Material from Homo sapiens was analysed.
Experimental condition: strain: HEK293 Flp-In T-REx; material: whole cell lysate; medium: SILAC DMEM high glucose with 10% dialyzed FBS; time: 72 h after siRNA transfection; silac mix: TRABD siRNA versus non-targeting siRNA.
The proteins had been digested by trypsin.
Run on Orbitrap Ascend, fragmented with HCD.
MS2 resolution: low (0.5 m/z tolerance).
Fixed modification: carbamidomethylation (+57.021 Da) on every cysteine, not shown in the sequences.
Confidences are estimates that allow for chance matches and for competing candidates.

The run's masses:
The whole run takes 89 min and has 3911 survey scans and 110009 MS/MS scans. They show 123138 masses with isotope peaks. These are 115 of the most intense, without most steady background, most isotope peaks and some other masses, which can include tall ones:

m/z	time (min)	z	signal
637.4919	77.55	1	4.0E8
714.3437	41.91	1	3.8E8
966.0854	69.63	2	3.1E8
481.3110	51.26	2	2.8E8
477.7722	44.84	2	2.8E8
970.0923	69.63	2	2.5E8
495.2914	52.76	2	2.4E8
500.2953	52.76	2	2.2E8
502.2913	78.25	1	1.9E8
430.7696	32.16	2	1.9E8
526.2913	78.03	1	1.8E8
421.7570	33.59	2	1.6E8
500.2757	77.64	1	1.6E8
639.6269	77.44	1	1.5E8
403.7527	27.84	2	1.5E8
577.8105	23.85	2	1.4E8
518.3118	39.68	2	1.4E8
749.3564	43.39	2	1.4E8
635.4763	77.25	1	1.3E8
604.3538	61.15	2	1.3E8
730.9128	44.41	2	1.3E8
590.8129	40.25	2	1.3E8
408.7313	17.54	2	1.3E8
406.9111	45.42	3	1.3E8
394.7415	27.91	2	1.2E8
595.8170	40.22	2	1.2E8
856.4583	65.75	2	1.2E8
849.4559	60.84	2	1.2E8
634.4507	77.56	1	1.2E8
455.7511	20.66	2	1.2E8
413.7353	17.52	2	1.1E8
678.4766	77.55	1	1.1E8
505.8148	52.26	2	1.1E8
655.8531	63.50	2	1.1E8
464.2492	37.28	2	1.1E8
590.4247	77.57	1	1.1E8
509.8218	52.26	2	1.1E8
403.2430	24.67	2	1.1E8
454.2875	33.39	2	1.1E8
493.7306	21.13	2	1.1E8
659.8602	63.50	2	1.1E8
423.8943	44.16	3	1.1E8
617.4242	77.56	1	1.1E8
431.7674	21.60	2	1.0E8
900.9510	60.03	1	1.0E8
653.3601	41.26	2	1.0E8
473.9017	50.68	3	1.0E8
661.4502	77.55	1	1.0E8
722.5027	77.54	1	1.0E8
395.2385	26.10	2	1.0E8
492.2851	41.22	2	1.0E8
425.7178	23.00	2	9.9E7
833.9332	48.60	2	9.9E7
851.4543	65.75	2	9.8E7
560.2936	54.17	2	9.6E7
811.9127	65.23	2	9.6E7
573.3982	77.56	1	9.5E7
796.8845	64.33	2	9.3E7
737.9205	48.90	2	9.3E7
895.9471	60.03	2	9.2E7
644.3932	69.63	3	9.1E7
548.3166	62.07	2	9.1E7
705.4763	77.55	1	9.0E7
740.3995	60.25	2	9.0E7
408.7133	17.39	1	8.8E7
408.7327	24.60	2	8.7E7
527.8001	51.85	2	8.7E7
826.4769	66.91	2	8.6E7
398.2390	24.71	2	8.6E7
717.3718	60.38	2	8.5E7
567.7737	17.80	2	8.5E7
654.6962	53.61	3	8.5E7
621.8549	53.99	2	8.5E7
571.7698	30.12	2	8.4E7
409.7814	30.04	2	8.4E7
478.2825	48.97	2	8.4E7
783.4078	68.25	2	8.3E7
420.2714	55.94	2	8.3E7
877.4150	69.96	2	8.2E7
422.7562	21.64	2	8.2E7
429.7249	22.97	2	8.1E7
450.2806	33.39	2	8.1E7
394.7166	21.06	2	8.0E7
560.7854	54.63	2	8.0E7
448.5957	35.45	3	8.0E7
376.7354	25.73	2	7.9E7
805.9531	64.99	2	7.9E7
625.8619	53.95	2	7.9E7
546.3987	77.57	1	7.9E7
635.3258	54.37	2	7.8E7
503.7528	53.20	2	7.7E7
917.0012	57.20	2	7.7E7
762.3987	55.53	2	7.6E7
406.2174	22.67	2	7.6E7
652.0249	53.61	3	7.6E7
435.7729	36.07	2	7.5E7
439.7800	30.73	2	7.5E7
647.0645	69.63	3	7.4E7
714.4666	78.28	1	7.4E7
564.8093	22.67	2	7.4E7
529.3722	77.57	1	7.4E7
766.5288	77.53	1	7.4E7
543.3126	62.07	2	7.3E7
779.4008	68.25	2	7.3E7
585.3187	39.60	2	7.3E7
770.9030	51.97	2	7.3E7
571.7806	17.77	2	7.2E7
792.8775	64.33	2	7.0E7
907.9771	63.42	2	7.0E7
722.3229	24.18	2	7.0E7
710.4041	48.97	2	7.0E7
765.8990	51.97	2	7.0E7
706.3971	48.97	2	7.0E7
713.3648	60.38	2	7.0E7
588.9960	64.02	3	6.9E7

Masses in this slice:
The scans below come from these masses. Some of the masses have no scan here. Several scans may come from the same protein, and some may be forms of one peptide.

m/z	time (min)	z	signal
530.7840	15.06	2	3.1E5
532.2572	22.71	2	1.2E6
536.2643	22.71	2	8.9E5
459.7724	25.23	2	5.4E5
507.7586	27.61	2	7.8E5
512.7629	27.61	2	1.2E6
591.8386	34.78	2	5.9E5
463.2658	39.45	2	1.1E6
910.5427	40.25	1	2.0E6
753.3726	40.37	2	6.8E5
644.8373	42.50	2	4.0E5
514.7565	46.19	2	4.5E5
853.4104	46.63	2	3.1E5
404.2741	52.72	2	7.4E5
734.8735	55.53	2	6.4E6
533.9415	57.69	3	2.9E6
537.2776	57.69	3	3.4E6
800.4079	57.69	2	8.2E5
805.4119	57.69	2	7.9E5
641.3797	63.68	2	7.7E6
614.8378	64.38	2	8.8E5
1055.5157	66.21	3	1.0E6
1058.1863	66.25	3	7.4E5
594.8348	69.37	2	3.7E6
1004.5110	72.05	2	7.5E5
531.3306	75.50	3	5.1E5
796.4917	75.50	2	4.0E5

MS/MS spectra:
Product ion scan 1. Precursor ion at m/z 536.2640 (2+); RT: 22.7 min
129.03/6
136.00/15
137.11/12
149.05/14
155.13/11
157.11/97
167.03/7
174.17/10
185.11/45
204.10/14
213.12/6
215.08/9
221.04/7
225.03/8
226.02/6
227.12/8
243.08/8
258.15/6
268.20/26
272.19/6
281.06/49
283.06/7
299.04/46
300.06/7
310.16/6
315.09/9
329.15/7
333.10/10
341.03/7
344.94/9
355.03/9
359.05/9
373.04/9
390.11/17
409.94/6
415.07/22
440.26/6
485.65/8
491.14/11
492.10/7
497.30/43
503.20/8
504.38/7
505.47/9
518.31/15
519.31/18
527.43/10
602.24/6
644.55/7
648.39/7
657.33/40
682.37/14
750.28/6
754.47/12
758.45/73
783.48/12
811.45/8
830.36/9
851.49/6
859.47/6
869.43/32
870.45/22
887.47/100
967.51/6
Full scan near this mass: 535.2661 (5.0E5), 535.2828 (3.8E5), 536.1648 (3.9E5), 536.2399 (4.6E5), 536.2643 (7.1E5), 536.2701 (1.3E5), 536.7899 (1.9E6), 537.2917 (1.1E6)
Matched peaks:
- y1, 155.13
- a2, 157.11
- b2-H2O, 167.03
- b2, 185.11
- y2, 268.20
- y6++, 329.15
- y4, 440.26
- y5, 497.30
- precursor-H2O++, 527.43
- y6, 657.33
- y7, 758.45
- y8, 887.47
Proposed peptide: ALETCGGDLK(+8) (confidence 99%)

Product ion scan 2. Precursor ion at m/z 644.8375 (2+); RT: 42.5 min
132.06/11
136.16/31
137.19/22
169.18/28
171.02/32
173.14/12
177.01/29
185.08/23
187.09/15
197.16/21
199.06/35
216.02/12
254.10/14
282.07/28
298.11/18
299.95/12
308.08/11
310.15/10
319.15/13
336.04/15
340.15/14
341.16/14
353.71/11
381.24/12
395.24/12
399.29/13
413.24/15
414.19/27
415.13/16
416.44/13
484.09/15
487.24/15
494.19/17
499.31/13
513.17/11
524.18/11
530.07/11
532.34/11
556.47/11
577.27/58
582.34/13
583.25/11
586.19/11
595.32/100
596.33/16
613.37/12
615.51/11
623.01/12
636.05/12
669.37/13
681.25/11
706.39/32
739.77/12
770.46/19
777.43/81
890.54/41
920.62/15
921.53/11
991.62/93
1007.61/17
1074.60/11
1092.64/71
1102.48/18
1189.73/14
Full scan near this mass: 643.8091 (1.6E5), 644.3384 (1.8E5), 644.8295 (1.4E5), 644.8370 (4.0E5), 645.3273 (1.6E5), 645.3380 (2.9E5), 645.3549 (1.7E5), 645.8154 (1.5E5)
Matched peaks:
- imm Y, 136.16
- a2, 169.18
- b2, 197.16
- y2, 254.10
- b3, 298.11
- y5++, 353.71
- b4-H2O, 381.24
- b4, 399.29
- y3, 414.19
- y4, 577.27
- y10++, 595.32
- precursor-H2O++, 636.05
- y5, 706.39
- y6, 777.43
- y7, 890.54
- y8, 991.62
- y9-H2O, 1074.60
- y9, 1092.64
- y10, 1189.73
Proposed peptide: VPTTLAEYCVK(+8) (confidence 99%)

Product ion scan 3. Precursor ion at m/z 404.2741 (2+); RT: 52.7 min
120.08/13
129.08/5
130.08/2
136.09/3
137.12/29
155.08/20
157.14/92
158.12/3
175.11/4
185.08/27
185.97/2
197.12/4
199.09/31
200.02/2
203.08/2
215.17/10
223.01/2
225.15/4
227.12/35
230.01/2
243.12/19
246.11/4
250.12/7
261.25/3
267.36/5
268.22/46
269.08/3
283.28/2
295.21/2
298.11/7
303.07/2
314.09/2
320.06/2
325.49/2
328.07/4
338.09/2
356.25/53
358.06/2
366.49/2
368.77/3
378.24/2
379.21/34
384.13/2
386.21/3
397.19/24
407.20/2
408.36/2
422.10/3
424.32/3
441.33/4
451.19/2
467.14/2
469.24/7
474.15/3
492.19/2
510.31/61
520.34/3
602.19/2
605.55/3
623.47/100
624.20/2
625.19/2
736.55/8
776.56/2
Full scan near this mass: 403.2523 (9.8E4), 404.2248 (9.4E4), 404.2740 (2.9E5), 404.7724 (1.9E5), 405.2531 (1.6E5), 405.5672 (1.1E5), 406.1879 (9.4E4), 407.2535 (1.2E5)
Matched peaks:
- y1-H2O, 137.12
- y1, 155.08
- a2, 157.14
- b2, 185.08
- y2-H2O, 250.12
- y2, 268.22
- b3, 298.11
- y3-H2O, 379.21
- y3, 397.19
- y4, 510.31
- y5, 623.47
- y6, 736.55
Proposed peptide: ALLLELK(+8) (confidence 99%)

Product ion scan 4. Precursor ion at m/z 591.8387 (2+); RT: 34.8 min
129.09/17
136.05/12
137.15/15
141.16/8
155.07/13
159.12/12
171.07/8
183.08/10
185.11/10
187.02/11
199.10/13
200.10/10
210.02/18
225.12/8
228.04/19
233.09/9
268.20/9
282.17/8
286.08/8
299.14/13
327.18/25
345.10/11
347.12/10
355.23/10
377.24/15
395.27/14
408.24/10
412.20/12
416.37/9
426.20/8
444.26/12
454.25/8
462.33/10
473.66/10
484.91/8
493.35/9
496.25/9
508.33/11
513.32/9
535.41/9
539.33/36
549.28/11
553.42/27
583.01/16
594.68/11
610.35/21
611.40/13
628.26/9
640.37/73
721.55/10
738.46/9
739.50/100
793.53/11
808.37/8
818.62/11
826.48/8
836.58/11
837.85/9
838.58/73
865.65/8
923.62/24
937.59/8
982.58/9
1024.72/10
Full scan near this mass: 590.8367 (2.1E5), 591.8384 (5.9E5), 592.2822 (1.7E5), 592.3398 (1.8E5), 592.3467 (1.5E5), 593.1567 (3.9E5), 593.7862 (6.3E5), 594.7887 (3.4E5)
Matched peaks:
- b2-H2O, 141.16
- b2, 159.12
- y1, 185.11
- b3-H2O, 228.04
- b4-H2O, 327.18
- b4, 345.10
- y3, 395.27
- a5, 416.37
- b5-H2O, 426.20
- b5, 444.26
- y4, 496.25
- y5-H2O, 535.41
- y5, 553.42
- precursor-H2O++, 583.01
- y6, 640.37
- y7, 739.50
- y8, 838.58
- y9, 937.59
- y10, 1024.72
Proposed peptide: ASSVVVSGTPIR(+10) (confidence 99%)

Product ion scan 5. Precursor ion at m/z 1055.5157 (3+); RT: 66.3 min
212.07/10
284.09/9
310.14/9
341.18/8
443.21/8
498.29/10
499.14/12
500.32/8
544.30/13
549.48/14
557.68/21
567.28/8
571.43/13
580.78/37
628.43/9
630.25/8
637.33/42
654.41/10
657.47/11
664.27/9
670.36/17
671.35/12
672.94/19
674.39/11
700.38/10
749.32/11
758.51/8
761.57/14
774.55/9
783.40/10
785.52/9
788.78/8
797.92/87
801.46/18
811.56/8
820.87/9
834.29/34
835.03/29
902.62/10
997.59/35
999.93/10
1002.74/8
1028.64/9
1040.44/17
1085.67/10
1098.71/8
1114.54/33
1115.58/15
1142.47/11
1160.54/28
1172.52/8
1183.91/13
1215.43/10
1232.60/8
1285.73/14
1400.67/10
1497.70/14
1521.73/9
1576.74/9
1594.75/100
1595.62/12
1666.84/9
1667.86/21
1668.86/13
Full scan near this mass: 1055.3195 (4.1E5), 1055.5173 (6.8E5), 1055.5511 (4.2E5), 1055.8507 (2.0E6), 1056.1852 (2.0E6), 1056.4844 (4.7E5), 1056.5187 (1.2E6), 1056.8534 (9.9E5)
Matched peaks:
- b4, 443.21
- b6, 571.43
- b11++, 580.78
- b12++, 637.33
- b7, 700.38
- y14++, 749.32
- b8-H2O, 783.40
- y15++, 797.92
- b8, 801.46
- b16++, 834.29
- b10, 997.59
- y9, 1028.64
- b20++, 1040.44
- y10, 1085.67
- b11-H2O, 1142.47
- b11, 1160.54
- y12, 1285.73
- y13, 1400.67
- y14, 1497.70
- y15, 1594.75
- y15 M+1, 1595.62
- b16, 1667.86
- b16 M+1, 1668.86
Proposed peptide: SPEEGAETPVYLALLPPDAEGPHGQFVSEK (confidence 85%)

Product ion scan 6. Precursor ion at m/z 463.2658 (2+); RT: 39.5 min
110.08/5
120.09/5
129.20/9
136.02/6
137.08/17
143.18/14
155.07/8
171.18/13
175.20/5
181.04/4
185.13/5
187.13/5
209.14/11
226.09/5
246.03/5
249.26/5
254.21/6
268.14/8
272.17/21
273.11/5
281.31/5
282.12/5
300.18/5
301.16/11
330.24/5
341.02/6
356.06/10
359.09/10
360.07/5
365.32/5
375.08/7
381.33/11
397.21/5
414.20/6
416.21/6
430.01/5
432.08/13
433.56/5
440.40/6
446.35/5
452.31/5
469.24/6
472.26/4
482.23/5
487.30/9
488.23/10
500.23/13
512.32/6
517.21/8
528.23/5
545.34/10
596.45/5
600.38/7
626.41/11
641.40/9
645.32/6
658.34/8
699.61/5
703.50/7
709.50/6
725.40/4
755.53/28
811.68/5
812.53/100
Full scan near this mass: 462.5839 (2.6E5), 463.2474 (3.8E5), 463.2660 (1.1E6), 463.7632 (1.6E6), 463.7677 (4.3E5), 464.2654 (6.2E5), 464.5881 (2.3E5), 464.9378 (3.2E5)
Matched peaks:
- y1-H2O, 137.08
- a2, 143.18
- y1, 155.07
- b2, 171.18
- y2, 268.14
- a3, 272.17
- b3-H2O, 282.12
- b3, 300.18
- y3, 381.33
- b4-NH3, 397.21
- b4, 414.20
- y4, 512.32
- b5-NH3, 528.23
- b5, 545.34
- y5, 626.41
- b6-NH3, 641.40
- b6, 658.34
- y6, 755.53
- y7, 812.53
Proposed peptide: LGENMILK(+8) (confidence 99%)

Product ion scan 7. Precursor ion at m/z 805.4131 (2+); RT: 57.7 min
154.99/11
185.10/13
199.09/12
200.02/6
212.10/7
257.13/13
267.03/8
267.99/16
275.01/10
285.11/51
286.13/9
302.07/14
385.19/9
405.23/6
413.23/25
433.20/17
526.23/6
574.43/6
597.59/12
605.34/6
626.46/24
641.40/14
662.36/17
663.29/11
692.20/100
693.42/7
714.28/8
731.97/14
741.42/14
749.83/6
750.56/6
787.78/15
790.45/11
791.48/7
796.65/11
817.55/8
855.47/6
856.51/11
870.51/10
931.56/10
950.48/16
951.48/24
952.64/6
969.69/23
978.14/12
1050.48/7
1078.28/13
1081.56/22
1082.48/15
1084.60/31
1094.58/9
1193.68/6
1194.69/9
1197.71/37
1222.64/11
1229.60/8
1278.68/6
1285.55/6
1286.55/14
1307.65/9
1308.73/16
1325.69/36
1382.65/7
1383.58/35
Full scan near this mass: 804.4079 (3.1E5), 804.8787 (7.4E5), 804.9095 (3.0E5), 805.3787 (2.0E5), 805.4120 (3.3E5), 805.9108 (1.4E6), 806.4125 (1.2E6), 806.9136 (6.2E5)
Matched peaks:
- y1, 185.10
- a2, 257.13
- b2, 285.11
- a3 or y3, 385.19
- b3, 413.23
- b4, 526.23
- y5, 626.46
- b5, 641.40
- y12++, 731.97
- y6, 741.42
- precursor-H2O++, 796.65
- y7, 856.51
- y8, 969.69
- y9, 1084.60
- y10, 1197.71
- y11-NH3, 1308.73
- y11, 1325.69
Proposed peptide: FHQLDIDDLQSIR(+10) (confidence 99%)

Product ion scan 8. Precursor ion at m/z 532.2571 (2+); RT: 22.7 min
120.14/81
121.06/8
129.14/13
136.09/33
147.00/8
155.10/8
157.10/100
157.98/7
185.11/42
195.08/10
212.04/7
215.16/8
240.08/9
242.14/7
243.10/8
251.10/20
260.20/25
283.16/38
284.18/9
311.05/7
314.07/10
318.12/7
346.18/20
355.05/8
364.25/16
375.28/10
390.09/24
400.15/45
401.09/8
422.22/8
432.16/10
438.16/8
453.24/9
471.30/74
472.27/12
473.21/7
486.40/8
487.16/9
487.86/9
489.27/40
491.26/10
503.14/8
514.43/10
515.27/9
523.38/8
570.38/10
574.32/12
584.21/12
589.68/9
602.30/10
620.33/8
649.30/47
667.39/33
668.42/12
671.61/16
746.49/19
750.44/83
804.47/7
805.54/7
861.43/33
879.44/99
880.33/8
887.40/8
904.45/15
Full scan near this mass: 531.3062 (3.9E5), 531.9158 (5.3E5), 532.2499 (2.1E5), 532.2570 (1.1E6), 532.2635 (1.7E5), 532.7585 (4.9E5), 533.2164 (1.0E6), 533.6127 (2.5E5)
Against scan 1, the neutral mass is about 8.01 Da lighter. Shared peaks include that scan's b2. Shifted by that mass: scan 1's y1 to 147.00, y2 to 260.20, y4 to 432.16, y5 to 489.27, y6 to 649.30.
Matched peaks:
- y1-H2O, 129.14
- y1, 147.00
- a2, 157.10
- b2, 185.11
- y2-H2O, 242.14
- y2-NH3, 243.10
- y2, 260.20
- b3, 314.07
- y3, 375.28
- y4, 432.16
- y5, 489.27
- precursor-H2O++, 523.38
- y6, 649.30
- y7, 750.44
- b8, 804.47
- y8, 879.44
- y8 M+1, 880.33
Proposed peptide: ALETCGGDLK (confidence 99%)

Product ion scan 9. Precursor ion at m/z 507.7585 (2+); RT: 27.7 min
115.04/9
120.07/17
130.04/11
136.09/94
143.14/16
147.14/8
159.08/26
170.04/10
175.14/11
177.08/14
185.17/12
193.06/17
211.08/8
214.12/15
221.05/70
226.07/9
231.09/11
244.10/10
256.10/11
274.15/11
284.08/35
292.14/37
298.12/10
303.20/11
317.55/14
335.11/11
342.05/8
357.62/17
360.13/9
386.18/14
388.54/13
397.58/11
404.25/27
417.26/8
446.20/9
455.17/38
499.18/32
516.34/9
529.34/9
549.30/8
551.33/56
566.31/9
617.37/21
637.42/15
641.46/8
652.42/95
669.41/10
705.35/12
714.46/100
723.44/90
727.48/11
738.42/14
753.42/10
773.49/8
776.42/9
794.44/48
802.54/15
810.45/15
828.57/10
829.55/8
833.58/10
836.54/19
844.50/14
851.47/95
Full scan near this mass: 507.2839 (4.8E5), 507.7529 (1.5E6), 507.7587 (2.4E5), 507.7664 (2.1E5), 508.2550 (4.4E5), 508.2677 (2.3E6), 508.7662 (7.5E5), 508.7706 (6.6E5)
Matched peaks:
- y1, 175.14
- y2, 274.15
- b2-NH3, 284.08
- y4, 516.34
- y5, 617.37
- y6, 714.46
- b6-H2O, 723.44
- y7, 828.57
Proposed peptide: WNPTQNVR (confidence 99%)

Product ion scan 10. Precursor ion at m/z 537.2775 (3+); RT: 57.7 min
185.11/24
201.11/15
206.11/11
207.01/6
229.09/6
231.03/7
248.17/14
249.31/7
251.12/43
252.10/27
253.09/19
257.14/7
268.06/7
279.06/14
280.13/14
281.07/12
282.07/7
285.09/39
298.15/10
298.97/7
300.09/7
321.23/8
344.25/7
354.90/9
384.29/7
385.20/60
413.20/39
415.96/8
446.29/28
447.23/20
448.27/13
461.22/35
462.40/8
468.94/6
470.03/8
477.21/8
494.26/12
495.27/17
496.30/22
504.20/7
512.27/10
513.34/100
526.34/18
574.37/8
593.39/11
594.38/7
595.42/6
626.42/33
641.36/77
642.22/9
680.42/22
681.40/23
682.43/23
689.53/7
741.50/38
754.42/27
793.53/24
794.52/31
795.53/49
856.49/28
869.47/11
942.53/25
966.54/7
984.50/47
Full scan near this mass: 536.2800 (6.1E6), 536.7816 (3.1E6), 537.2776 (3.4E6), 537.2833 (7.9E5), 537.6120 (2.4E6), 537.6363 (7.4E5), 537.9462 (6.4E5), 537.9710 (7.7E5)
Same neutral mass as scan 7, in a different charge state and at about the same time. The peaks in common include that scan's b2, b3, b4, b5, y1, y5, y6 and y7.
Matched peaks:
- y1, 185.11
- b2, 285.09
- y2, 298.15
- b5++, 321.23
- y3 or a3, 385.20
- b3, 413.20
- y4-NH3, 496.30
- y4, 513.34
- b4, 526.34
- y5, 626.42
- b5, 641.36
- b5 M+1, 642.22
- y6, 741.50
- b6, 754.42
- y7, 856.49
- b7, 869.47
- b8-H2O, 966.54
- b8, 984.50
Proposed peptide: FHQLDIDDLQSIR(+10) (confidence 99%)

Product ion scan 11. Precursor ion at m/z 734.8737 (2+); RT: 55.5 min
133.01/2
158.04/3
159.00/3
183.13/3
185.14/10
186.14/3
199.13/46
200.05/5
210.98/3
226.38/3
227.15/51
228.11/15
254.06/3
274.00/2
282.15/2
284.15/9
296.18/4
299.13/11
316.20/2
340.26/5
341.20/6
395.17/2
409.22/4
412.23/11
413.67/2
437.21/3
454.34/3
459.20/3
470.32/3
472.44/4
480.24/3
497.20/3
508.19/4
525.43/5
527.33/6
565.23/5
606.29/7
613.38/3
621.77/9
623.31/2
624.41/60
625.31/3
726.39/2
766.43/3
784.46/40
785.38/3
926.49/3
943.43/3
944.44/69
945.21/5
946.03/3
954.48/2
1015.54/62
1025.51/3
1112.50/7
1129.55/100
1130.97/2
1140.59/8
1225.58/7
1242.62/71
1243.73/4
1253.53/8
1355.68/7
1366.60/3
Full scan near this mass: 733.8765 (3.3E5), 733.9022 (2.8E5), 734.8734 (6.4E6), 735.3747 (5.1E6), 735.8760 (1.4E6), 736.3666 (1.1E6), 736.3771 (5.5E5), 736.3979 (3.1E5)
Matched peaks:
- y1, 185.14
- a2, 199.13
- b2, 227.15
- y2, 284.15
- b3, 340.26
- b4-NH3, 437.21
- b4, 454.34
- y3, 470.32
- b5, 525.43
- y4, 527.33
- y9++, 565.23
- y5-H2O, 606.29
- y10++, 621.77
- y5, 624.41
- y5 M+1, 625.31
- y6-H2O, 766.43
- y6, 784.46
- y6 M+1, 785.38
- y7, 944.44
- y8, 1015.54
- y9-NH3, 1112.50
- y9, 1129.55
- y10-NH3, 1225.58
- y10, 1242.62
- y10 M+1, 1243.73
- y11, 1355.68
Proposed peptide: ILLNACCPGWVR(+10) (confidence 99%)

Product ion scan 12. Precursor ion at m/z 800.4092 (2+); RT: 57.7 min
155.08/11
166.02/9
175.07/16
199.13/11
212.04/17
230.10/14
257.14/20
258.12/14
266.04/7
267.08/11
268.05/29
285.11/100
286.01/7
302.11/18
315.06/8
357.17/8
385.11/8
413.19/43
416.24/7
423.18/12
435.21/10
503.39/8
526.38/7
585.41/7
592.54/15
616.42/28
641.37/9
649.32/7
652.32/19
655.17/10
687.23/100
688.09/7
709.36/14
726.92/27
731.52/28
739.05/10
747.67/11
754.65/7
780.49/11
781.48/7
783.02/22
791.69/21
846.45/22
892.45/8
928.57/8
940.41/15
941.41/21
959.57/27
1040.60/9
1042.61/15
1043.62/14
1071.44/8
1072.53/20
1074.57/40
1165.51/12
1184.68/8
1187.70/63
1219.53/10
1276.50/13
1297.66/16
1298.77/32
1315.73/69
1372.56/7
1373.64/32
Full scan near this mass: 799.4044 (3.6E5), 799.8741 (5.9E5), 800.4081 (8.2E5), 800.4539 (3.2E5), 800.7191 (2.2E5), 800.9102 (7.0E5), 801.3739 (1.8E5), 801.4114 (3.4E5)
Compared with scan 10, this peptide measures about 10.01 Da lighter. Shared peaks include that scan's b2, b3, b4 and b5. Moved by the same mass: that scan's y1 to 175.07, y4 to 503.39, y5 to 616.42, y6 to 731.52, y7 to 846.45.
Matched peaks:
- y1, 175.07
- a2, 257.14
- b2-H2O, 267.08
- b2, 285.11
- a3, 385.11
- b3, 413.19
- b7++, 435.21
- y4, 503.39
- b4, 526.38
- y10-H2O++, 585.41
- y5, 616.42
- b5, 641.37
- y11-H2O++, 649.32
- y12++, 726.92
- y6, 731.52
- precursor-H2O++, 791.69
- y7, 846.45
- y8, 959.57
- y9, 1074.57
- y10, 1187.70
- y11-H2O, 1297.66
- y11, 1315.73
Proposed peptide: FHQLDIDDLQSIR (confidence 99%)

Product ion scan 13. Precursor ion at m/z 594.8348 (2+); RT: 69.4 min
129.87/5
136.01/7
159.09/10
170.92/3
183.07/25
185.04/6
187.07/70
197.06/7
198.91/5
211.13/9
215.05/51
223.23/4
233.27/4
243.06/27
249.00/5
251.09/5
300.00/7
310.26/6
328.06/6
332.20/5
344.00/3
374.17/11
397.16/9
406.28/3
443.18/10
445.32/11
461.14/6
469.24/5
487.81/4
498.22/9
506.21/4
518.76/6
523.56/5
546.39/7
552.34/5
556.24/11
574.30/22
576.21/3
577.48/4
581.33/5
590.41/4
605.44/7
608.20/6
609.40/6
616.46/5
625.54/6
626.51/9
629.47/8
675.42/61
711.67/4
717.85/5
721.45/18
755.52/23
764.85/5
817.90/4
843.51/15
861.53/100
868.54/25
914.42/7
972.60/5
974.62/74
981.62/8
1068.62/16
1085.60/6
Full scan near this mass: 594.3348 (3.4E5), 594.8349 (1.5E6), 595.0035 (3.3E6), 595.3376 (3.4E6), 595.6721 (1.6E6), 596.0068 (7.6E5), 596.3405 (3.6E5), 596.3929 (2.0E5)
Matched peaks:
- imm W, 159.09
- y1, 185.04
- a2, 187.07
- b2, 215.05
- b3-H2O, 310.26
- y2, 332.20
- y3, 445.32
- y7++, 487.81
- y4, 574.30
- y5, 675.42
- y6-H2O, 843.51
- y6, 861.53
- y7, 974.62
Proposed peptide: TLLWTELFR(+10) (confidence 99%)

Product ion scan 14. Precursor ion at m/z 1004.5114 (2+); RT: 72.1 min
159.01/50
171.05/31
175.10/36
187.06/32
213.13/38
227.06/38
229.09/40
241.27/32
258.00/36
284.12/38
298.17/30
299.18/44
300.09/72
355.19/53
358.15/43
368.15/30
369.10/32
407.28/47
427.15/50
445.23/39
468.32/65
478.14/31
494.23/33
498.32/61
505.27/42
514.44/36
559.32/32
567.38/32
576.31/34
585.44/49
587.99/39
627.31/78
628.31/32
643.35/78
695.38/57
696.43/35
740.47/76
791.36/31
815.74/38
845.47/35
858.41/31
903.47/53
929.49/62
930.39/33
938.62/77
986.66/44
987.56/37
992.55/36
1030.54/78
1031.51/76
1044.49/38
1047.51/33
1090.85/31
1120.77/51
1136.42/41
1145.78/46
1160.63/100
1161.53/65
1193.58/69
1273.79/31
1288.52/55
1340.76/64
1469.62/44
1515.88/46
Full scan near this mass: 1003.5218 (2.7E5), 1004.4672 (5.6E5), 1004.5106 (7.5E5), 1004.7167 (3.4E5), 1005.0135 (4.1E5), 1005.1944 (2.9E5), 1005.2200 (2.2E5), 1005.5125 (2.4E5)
Matched peaks:
- imm W, 159.01
- b4, 355.19
- y7, 929.49
- y7 M+1, 930.39
- y8, 1030.54
- y9, 1193.58
- y10, 1340.76
- y11, 1469.62
Proposed peptide: AGLLALEFYTPEAFNWR(+10) (confidence 75%)

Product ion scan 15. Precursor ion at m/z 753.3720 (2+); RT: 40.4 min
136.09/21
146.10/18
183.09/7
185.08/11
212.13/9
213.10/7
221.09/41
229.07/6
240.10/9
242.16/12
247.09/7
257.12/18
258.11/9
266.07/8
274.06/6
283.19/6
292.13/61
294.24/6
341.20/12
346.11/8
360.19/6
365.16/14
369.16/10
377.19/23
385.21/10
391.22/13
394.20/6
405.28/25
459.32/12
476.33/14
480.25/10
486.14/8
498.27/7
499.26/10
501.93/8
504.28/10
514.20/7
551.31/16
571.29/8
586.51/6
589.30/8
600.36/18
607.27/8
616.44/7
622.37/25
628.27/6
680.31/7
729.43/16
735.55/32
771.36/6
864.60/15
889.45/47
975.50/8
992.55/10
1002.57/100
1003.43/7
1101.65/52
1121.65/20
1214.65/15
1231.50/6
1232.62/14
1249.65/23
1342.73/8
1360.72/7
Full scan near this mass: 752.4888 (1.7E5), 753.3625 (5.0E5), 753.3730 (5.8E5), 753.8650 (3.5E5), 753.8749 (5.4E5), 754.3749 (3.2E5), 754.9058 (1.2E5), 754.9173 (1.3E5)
Matched peaks:
- b2, 221.09
- b3-H2O, 274.06
- y2, 283.19
- b3, 292.13
- y6++, 365.16
- a4, 377.19
- y3-H2O, 394.20
- b4, 405.28
- a5, 476.33
- y4, 499.26
- y8++, 501.93
- b5, 504.28
- y9++, 551.31
- y5, 600.36
- y6, 729.43
- y7, 889.45
- y8, 1002.57
- y8 M+1, 1003.43
- y9, 1101.65
- y10, 1214.65
- y12, 1342.73
Proposed peptide: YGALVICETSEQK(+8) (confidence 99%)

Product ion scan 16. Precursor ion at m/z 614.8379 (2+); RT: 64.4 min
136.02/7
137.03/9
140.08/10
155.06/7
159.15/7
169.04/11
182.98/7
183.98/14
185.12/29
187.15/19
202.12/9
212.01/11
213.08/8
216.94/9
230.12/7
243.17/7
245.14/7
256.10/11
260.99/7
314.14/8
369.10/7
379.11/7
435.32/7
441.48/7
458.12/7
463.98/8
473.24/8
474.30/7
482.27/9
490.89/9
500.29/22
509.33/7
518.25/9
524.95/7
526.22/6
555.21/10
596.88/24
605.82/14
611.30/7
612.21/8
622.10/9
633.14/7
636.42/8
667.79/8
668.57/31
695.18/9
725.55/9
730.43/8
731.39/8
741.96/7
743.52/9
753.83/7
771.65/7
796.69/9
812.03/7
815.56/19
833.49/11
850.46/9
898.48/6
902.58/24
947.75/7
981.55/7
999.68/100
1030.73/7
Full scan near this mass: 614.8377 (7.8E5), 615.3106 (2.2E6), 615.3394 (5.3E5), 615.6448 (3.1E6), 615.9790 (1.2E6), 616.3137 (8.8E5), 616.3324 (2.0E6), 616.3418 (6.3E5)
Matched peaks:
- imm W, 159.15
- y1, 185.12
- a2, 202.12
- b2-H2O, 212.01
- b2, 230.12
- y2, 256.10
- y4, 482.27
- y8++, 500.29
- precursor-H2O++, 605.82
- y5, 668.57
- b6-NH3, 730.43
- y6, 815.56
- y7, 902.58
- y8-H2O, 981.55
- y8, 999.68
Proposed peptide: QTPSFWILAR(+10) (confidence 99%)

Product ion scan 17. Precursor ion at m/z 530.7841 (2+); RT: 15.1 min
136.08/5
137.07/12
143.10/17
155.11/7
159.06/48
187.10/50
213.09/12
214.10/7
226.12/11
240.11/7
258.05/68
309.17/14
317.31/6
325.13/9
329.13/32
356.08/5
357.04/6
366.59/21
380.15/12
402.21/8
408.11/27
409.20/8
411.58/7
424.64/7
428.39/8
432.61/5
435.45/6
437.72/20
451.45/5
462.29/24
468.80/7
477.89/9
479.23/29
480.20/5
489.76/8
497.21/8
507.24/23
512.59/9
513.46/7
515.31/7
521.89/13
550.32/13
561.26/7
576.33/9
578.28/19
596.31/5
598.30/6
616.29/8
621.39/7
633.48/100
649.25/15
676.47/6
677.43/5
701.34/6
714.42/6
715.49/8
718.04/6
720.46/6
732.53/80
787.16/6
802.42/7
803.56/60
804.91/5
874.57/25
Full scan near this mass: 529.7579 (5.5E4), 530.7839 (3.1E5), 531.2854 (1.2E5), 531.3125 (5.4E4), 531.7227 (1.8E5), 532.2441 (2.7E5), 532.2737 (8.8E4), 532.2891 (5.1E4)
Matched peaks:
- y1-H2O, 137.07
- y1, 155.11
- a2, 159.06
- b2, 187.10
- y2, 226.12
- b3-H2O, 240.11
- b3, 258.05
- y6++, 317.31
- y3, 325.13
- b4, 329.13
- y8++, 402.21
- b5, 428.39
- y9++, 437.72
- y4, 462.29
- precursor-H2O++, 521.89
- y5, 576.33
- y6-NH3, 616.29
- y6, 633.48
- y7-H2O, 714.42
- y7-NH3, 715.49
- y7, 732.53
- y8, 803.56
- y9, 874.57
Proposed peptide: DAAAVGNHVAK(+8) (confidence 99%)

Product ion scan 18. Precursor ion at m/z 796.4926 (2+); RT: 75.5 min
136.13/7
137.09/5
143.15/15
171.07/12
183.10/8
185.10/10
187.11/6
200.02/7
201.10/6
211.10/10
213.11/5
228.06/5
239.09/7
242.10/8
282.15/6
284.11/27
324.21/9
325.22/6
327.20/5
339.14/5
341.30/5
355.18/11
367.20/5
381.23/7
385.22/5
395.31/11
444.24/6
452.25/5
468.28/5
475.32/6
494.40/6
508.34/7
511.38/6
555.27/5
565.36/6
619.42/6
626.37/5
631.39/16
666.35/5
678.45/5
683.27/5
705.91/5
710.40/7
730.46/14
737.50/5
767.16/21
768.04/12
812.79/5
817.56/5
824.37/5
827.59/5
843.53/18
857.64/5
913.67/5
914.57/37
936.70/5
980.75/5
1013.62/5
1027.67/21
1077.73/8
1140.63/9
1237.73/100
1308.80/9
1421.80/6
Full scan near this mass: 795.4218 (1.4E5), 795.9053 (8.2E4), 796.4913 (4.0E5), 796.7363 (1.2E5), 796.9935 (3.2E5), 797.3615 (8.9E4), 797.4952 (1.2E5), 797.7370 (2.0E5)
Matched peaks:
- imm Y, 136.13
- a2, 143.15
- b2, 171.07
- y1, 185.10
- y2, 282.15
- b3, 284.11
- a4, 327.20
- b4, 355.18
- y3, 381.23
- b5, 452.25
- y4, 468.28
- b6, 565.36
- y11++, 619.42
- y5, 631.39
- b7, 678.45
- y6, 730.46
- y7, 843.53
- y8, 914.57
- y9, 1027.67
- y10, 1140.63
- y11, 1237.73
- y12, 1308.80
- y13, 1421.80
Proposed peptide: AVLAPLIALVYSVPR(+10) (confidence 99%)

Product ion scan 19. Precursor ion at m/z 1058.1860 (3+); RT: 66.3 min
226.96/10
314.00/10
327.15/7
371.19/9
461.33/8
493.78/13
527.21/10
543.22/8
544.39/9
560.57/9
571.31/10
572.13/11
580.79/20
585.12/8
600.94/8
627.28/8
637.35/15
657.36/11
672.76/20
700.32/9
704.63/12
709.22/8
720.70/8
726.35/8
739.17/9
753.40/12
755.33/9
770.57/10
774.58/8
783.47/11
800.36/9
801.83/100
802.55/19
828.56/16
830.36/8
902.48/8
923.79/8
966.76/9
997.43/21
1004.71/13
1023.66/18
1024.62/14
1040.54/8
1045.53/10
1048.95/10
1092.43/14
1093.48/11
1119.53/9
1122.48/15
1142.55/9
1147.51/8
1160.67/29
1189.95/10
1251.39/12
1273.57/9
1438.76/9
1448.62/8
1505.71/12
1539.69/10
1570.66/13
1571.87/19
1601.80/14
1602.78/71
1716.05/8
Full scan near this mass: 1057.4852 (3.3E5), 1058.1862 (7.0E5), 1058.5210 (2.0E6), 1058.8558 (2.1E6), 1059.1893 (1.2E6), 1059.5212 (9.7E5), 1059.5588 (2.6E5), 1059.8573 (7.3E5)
Relative to scan 5, this peptide measures about 8.01 Da heavier. Recurring here: that scan's b6, b7, b10, b11 and b20++. Shifted by that mass, divided by the ion's charge: scan 5's y14 to 1505.71, y15 to 1602.78, y15++ to 801.83.
Matched peaks:
- b3, 314.00
- y3, 371.19
- a6, 543.22
- b6, 571.31
- b7, 700.32
- y20+++, 726.35
- y14++ or y21-H2O+++, 753.40
- y15++, 801.83
- y7, 802.55
- b10, 997.43
- b20++, 1040.54
- b11-H2O, 1142.55
- b11, 1160.67
- b12, 1273.57
- y14, 1505.71
- b15, 1570.66
- y15, 1602.78
Proposed peptide: SPEEGAETPVYLALLPPDAEGPHGQFVSEK(+8) (confidence 90%)

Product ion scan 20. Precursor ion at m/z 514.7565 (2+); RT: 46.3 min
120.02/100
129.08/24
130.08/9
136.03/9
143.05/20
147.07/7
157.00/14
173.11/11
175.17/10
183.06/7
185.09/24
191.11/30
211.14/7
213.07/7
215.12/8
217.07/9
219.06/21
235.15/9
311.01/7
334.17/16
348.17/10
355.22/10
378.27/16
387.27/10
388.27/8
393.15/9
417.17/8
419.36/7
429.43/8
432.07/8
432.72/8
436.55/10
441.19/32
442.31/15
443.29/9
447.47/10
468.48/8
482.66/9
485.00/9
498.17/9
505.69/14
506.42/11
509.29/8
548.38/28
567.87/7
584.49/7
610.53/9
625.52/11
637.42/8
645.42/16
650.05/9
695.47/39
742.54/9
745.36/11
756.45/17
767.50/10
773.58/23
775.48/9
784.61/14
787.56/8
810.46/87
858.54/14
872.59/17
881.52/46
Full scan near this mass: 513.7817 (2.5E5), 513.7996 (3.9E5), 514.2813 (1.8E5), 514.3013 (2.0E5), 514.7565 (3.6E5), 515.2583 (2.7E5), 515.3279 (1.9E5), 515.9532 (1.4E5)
Matched peaks:
- imm Y, 136.03
- y1, 185.09
- a2, 191.11
- b2, 219.06
- b3, 334.17
- y2, 348.17
- y3-H2O, 429.43
- y7++, 441.19
- precursor-H2O++, 505.69
- y4, 548.38
- y5, 695.47
- y6, 810.46
- y7, 881.52
Proposed peptide: FADFTVYR(+10) (confidence 99%)

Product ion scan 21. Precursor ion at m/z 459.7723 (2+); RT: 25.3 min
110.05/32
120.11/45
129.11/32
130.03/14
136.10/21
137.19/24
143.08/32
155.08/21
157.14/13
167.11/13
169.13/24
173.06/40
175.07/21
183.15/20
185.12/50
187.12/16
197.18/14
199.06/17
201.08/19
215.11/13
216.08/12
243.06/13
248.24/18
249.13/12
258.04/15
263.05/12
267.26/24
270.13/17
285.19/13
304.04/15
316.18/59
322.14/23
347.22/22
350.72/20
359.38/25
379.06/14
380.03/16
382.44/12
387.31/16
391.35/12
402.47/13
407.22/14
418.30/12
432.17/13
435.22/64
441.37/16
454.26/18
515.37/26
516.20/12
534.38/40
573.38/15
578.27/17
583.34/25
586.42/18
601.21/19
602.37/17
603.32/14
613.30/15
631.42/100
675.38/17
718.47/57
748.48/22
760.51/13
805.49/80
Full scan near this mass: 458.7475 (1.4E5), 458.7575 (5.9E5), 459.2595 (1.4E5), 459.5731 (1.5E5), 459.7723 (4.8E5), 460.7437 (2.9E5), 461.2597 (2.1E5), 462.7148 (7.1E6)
Matched peaks:
- imm H, 110.05
- y1-H2O, 167.11
- a2, 173.06
- b2-H2O, 183.15
- y1, 185.12
- b2, 201.08
- b3-H2O, 270.13
- y5++, 316.18
- y2, 322.14
- y3-NH3, 418.30
- y3, 435.22
- y4, 534.38
- y5, 631.42
- y6, 718.47
- y7, 805.49
Proposed peptide: LSSPVLHR(+10) (confidence 99%)

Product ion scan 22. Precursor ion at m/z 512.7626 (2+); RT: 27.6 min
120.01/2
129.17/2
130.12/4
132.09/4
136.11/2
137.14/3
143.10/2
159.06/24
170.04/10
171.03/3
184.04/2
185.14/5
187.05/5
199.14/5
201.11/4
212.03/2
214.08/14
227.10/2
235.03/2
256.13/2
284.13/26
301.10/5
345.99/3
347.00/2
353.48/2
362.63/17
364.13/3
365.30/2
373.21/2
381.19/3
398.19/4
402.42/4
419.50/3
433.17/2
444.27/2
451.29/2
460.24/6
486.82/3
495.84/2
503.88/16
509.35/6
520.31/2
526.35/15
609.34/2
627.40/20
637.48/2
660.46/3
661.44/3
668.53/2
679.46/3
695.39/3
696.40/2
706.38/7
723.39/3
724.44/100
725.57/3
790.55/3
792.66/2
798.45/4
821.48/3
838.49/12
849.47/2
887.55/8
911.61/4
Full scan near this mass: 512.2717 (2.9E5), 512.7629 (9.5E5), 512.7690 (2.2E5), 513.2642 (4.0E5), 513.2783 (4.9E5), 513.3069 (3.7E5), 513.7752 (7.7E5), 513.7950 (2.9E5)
Relative to scan 9, the neutral mass is about 10.01 Da heavier. Shifted by that mass: scan 9's y1 to 185.14, y4 to 526.35, y5 to 627.40, y6 to 724.44, y7 to 838.49.
Matched peaks:
- y1, 185.14
- b2-NH3 or y2, 284.13
- b2, 301.10
- y6++, 362.63
- precursor-H2O++, 503.88
- y4-NH3, 509.35
- y4, 526.35
- y5, 627.40
- y6-H2O, 706.38
- b6-H2O, 723.39
- y6, 724.44
- y6 M+1, 725.57
- y7-NH3, 821.48
- y7, 838.49
Proposed peptide: WNPTQNVR(+10) (confidence 99%)

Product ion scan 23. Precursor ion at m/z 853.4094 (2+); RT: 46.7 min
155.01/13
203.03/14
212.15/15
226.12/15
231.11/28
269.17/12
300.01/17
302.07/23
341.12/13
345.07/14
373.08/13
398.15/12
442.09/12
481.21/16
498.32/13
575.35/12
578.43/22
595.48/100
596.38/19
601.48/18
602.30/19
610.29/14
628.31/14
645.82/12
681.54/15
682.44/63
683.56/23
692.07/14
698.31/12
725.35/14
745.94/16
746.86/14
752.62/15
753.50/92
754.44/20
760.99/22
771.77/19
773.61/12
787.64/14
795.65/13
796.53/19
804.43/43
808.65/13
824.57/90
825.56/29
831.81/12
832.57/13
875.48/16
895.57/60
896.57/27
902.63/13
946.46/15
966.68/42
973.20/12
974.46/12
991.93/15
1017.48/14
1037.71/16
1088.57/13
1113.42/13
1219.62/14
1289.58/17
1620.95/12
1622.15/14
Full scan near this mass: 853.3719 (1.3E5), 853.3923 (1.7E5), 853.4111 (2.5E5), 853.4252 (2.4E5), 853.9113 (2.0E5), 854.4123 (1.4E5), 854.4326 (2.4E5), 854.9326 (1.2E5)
Matched peaks:
- y1, 155.01
- y2, 212.15
- b3-H2O, 300.01
- y6, 698.31
- y9, 1088.57
- y11, 1289.58
Proposed peptide: YPGVSNYQVEEDIGK(+8) (confidence 60%)

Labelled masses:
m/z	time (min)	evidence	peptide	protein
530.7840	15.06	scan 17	DAAAVGNHVAK(+8)	NAE1
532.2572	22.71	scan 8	ALETCGGDLK	TSFM
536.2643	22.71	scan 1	ALETCGGDLK(+8)	TSFM
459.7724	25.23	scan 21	LSSPVLHR(+10)	DBN1
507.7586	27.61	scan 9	WNPTQNVR	CDC34 (or a close relative)
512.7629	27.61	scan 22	WNPTQNVR(+10)	CDC34 (or a close relative)
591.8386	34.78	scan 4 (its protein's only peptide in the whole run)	ASSVVVSGTPIR(+10)	FAH (rests on one peptide)
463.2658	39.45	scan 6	LGENMILK(+8)	TSFM
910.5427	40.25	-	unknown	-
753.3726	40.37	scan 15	YGALVICETSEQK(+8)	TSFM
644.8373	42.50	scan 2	VPTTLAEYCVK(+8)	CDC34
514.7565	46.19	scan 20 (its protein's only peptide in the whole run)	FADFTVYR(+10)	AATF (rests on one peptide)
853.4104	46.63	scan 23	YPGVSNYQVEEDIGK(+8) (uncertain)	NAE1, if the peptide is right
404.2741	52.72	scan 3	ALLLELK(+8)	CDC34
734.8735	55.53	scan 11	ILLNACCPGWVR(+10)	CBR1
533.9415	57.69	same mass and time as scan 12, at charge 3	FHQLDIDDLQSIR	CBR1 (or a close relative)
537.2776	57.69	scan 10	FHQLDIDDLQSIR(+10)	CBR1 (or a close relative)
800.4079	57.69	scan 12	FHQLDIDDLQSIR	CBR1 (or a close relative)
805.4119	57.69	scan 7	FHQLDIDDLQSIR(+10)	CBR1 (or a close relative)
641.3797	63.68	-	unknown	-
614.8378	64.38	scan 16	QTPSFWILAR(+10)	NAE1
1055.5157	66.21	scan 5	SPEEGAETPVYLALLPPDAEGPHGQFVSEK	CBR1
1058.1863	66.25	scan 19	SPEEGAETPVYLALLPPDAEGPHGQFVSEK(+8)	CBR1
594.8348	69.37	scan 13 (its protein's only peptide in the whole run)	TLLWTELFR(+10)	NDUFS8 (rests on one peptide)
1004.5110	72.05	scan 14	AGLLALEFYTPEAFNWR(+10) (uncertain)	DPP3, if the peptide is right
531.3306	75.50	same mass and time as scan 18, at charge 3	AVLAPLIALVYSVPR(+10)	TMX2
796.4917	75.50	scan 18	AVLAPLIALVYSVPR(+10)	TMX2

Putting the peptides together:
- Scans 1, 6, 8 and 15: 3 peptides of Elongation factor Ts, mitochondrial (TSFM, P43897). These scans cover residues 67-76, 193-200 and 234-246 of its 325 residues.
- Scans 2, 3, 9 and 22: 3 peptides of Ubiquitin-conjugating enzyme E2 R1 (CDC34, P49427). These scans cover residues 12-18, 114-121 and 183-193 of its 236 residues. 1 of the peptides could also come from a close relative.
- Scans 5, 7, 10, 11, 12 and 19: 3 peptides of Carbonyl reductase [NADPH] 1 (CBR1, P16152). These scans cover residues 59-71, 221-232 and 243-272 of its 277 residues. 1 of the peptides could also come from a close relative.
- Scans 16 and 17: 2 peptides of NEDD8-activating enzyme E1 regulatory subunit (NAE1, Q13564). These scans cover residues 300-309 and 353-363 of its 534 residues. Scan 23 may belong here too.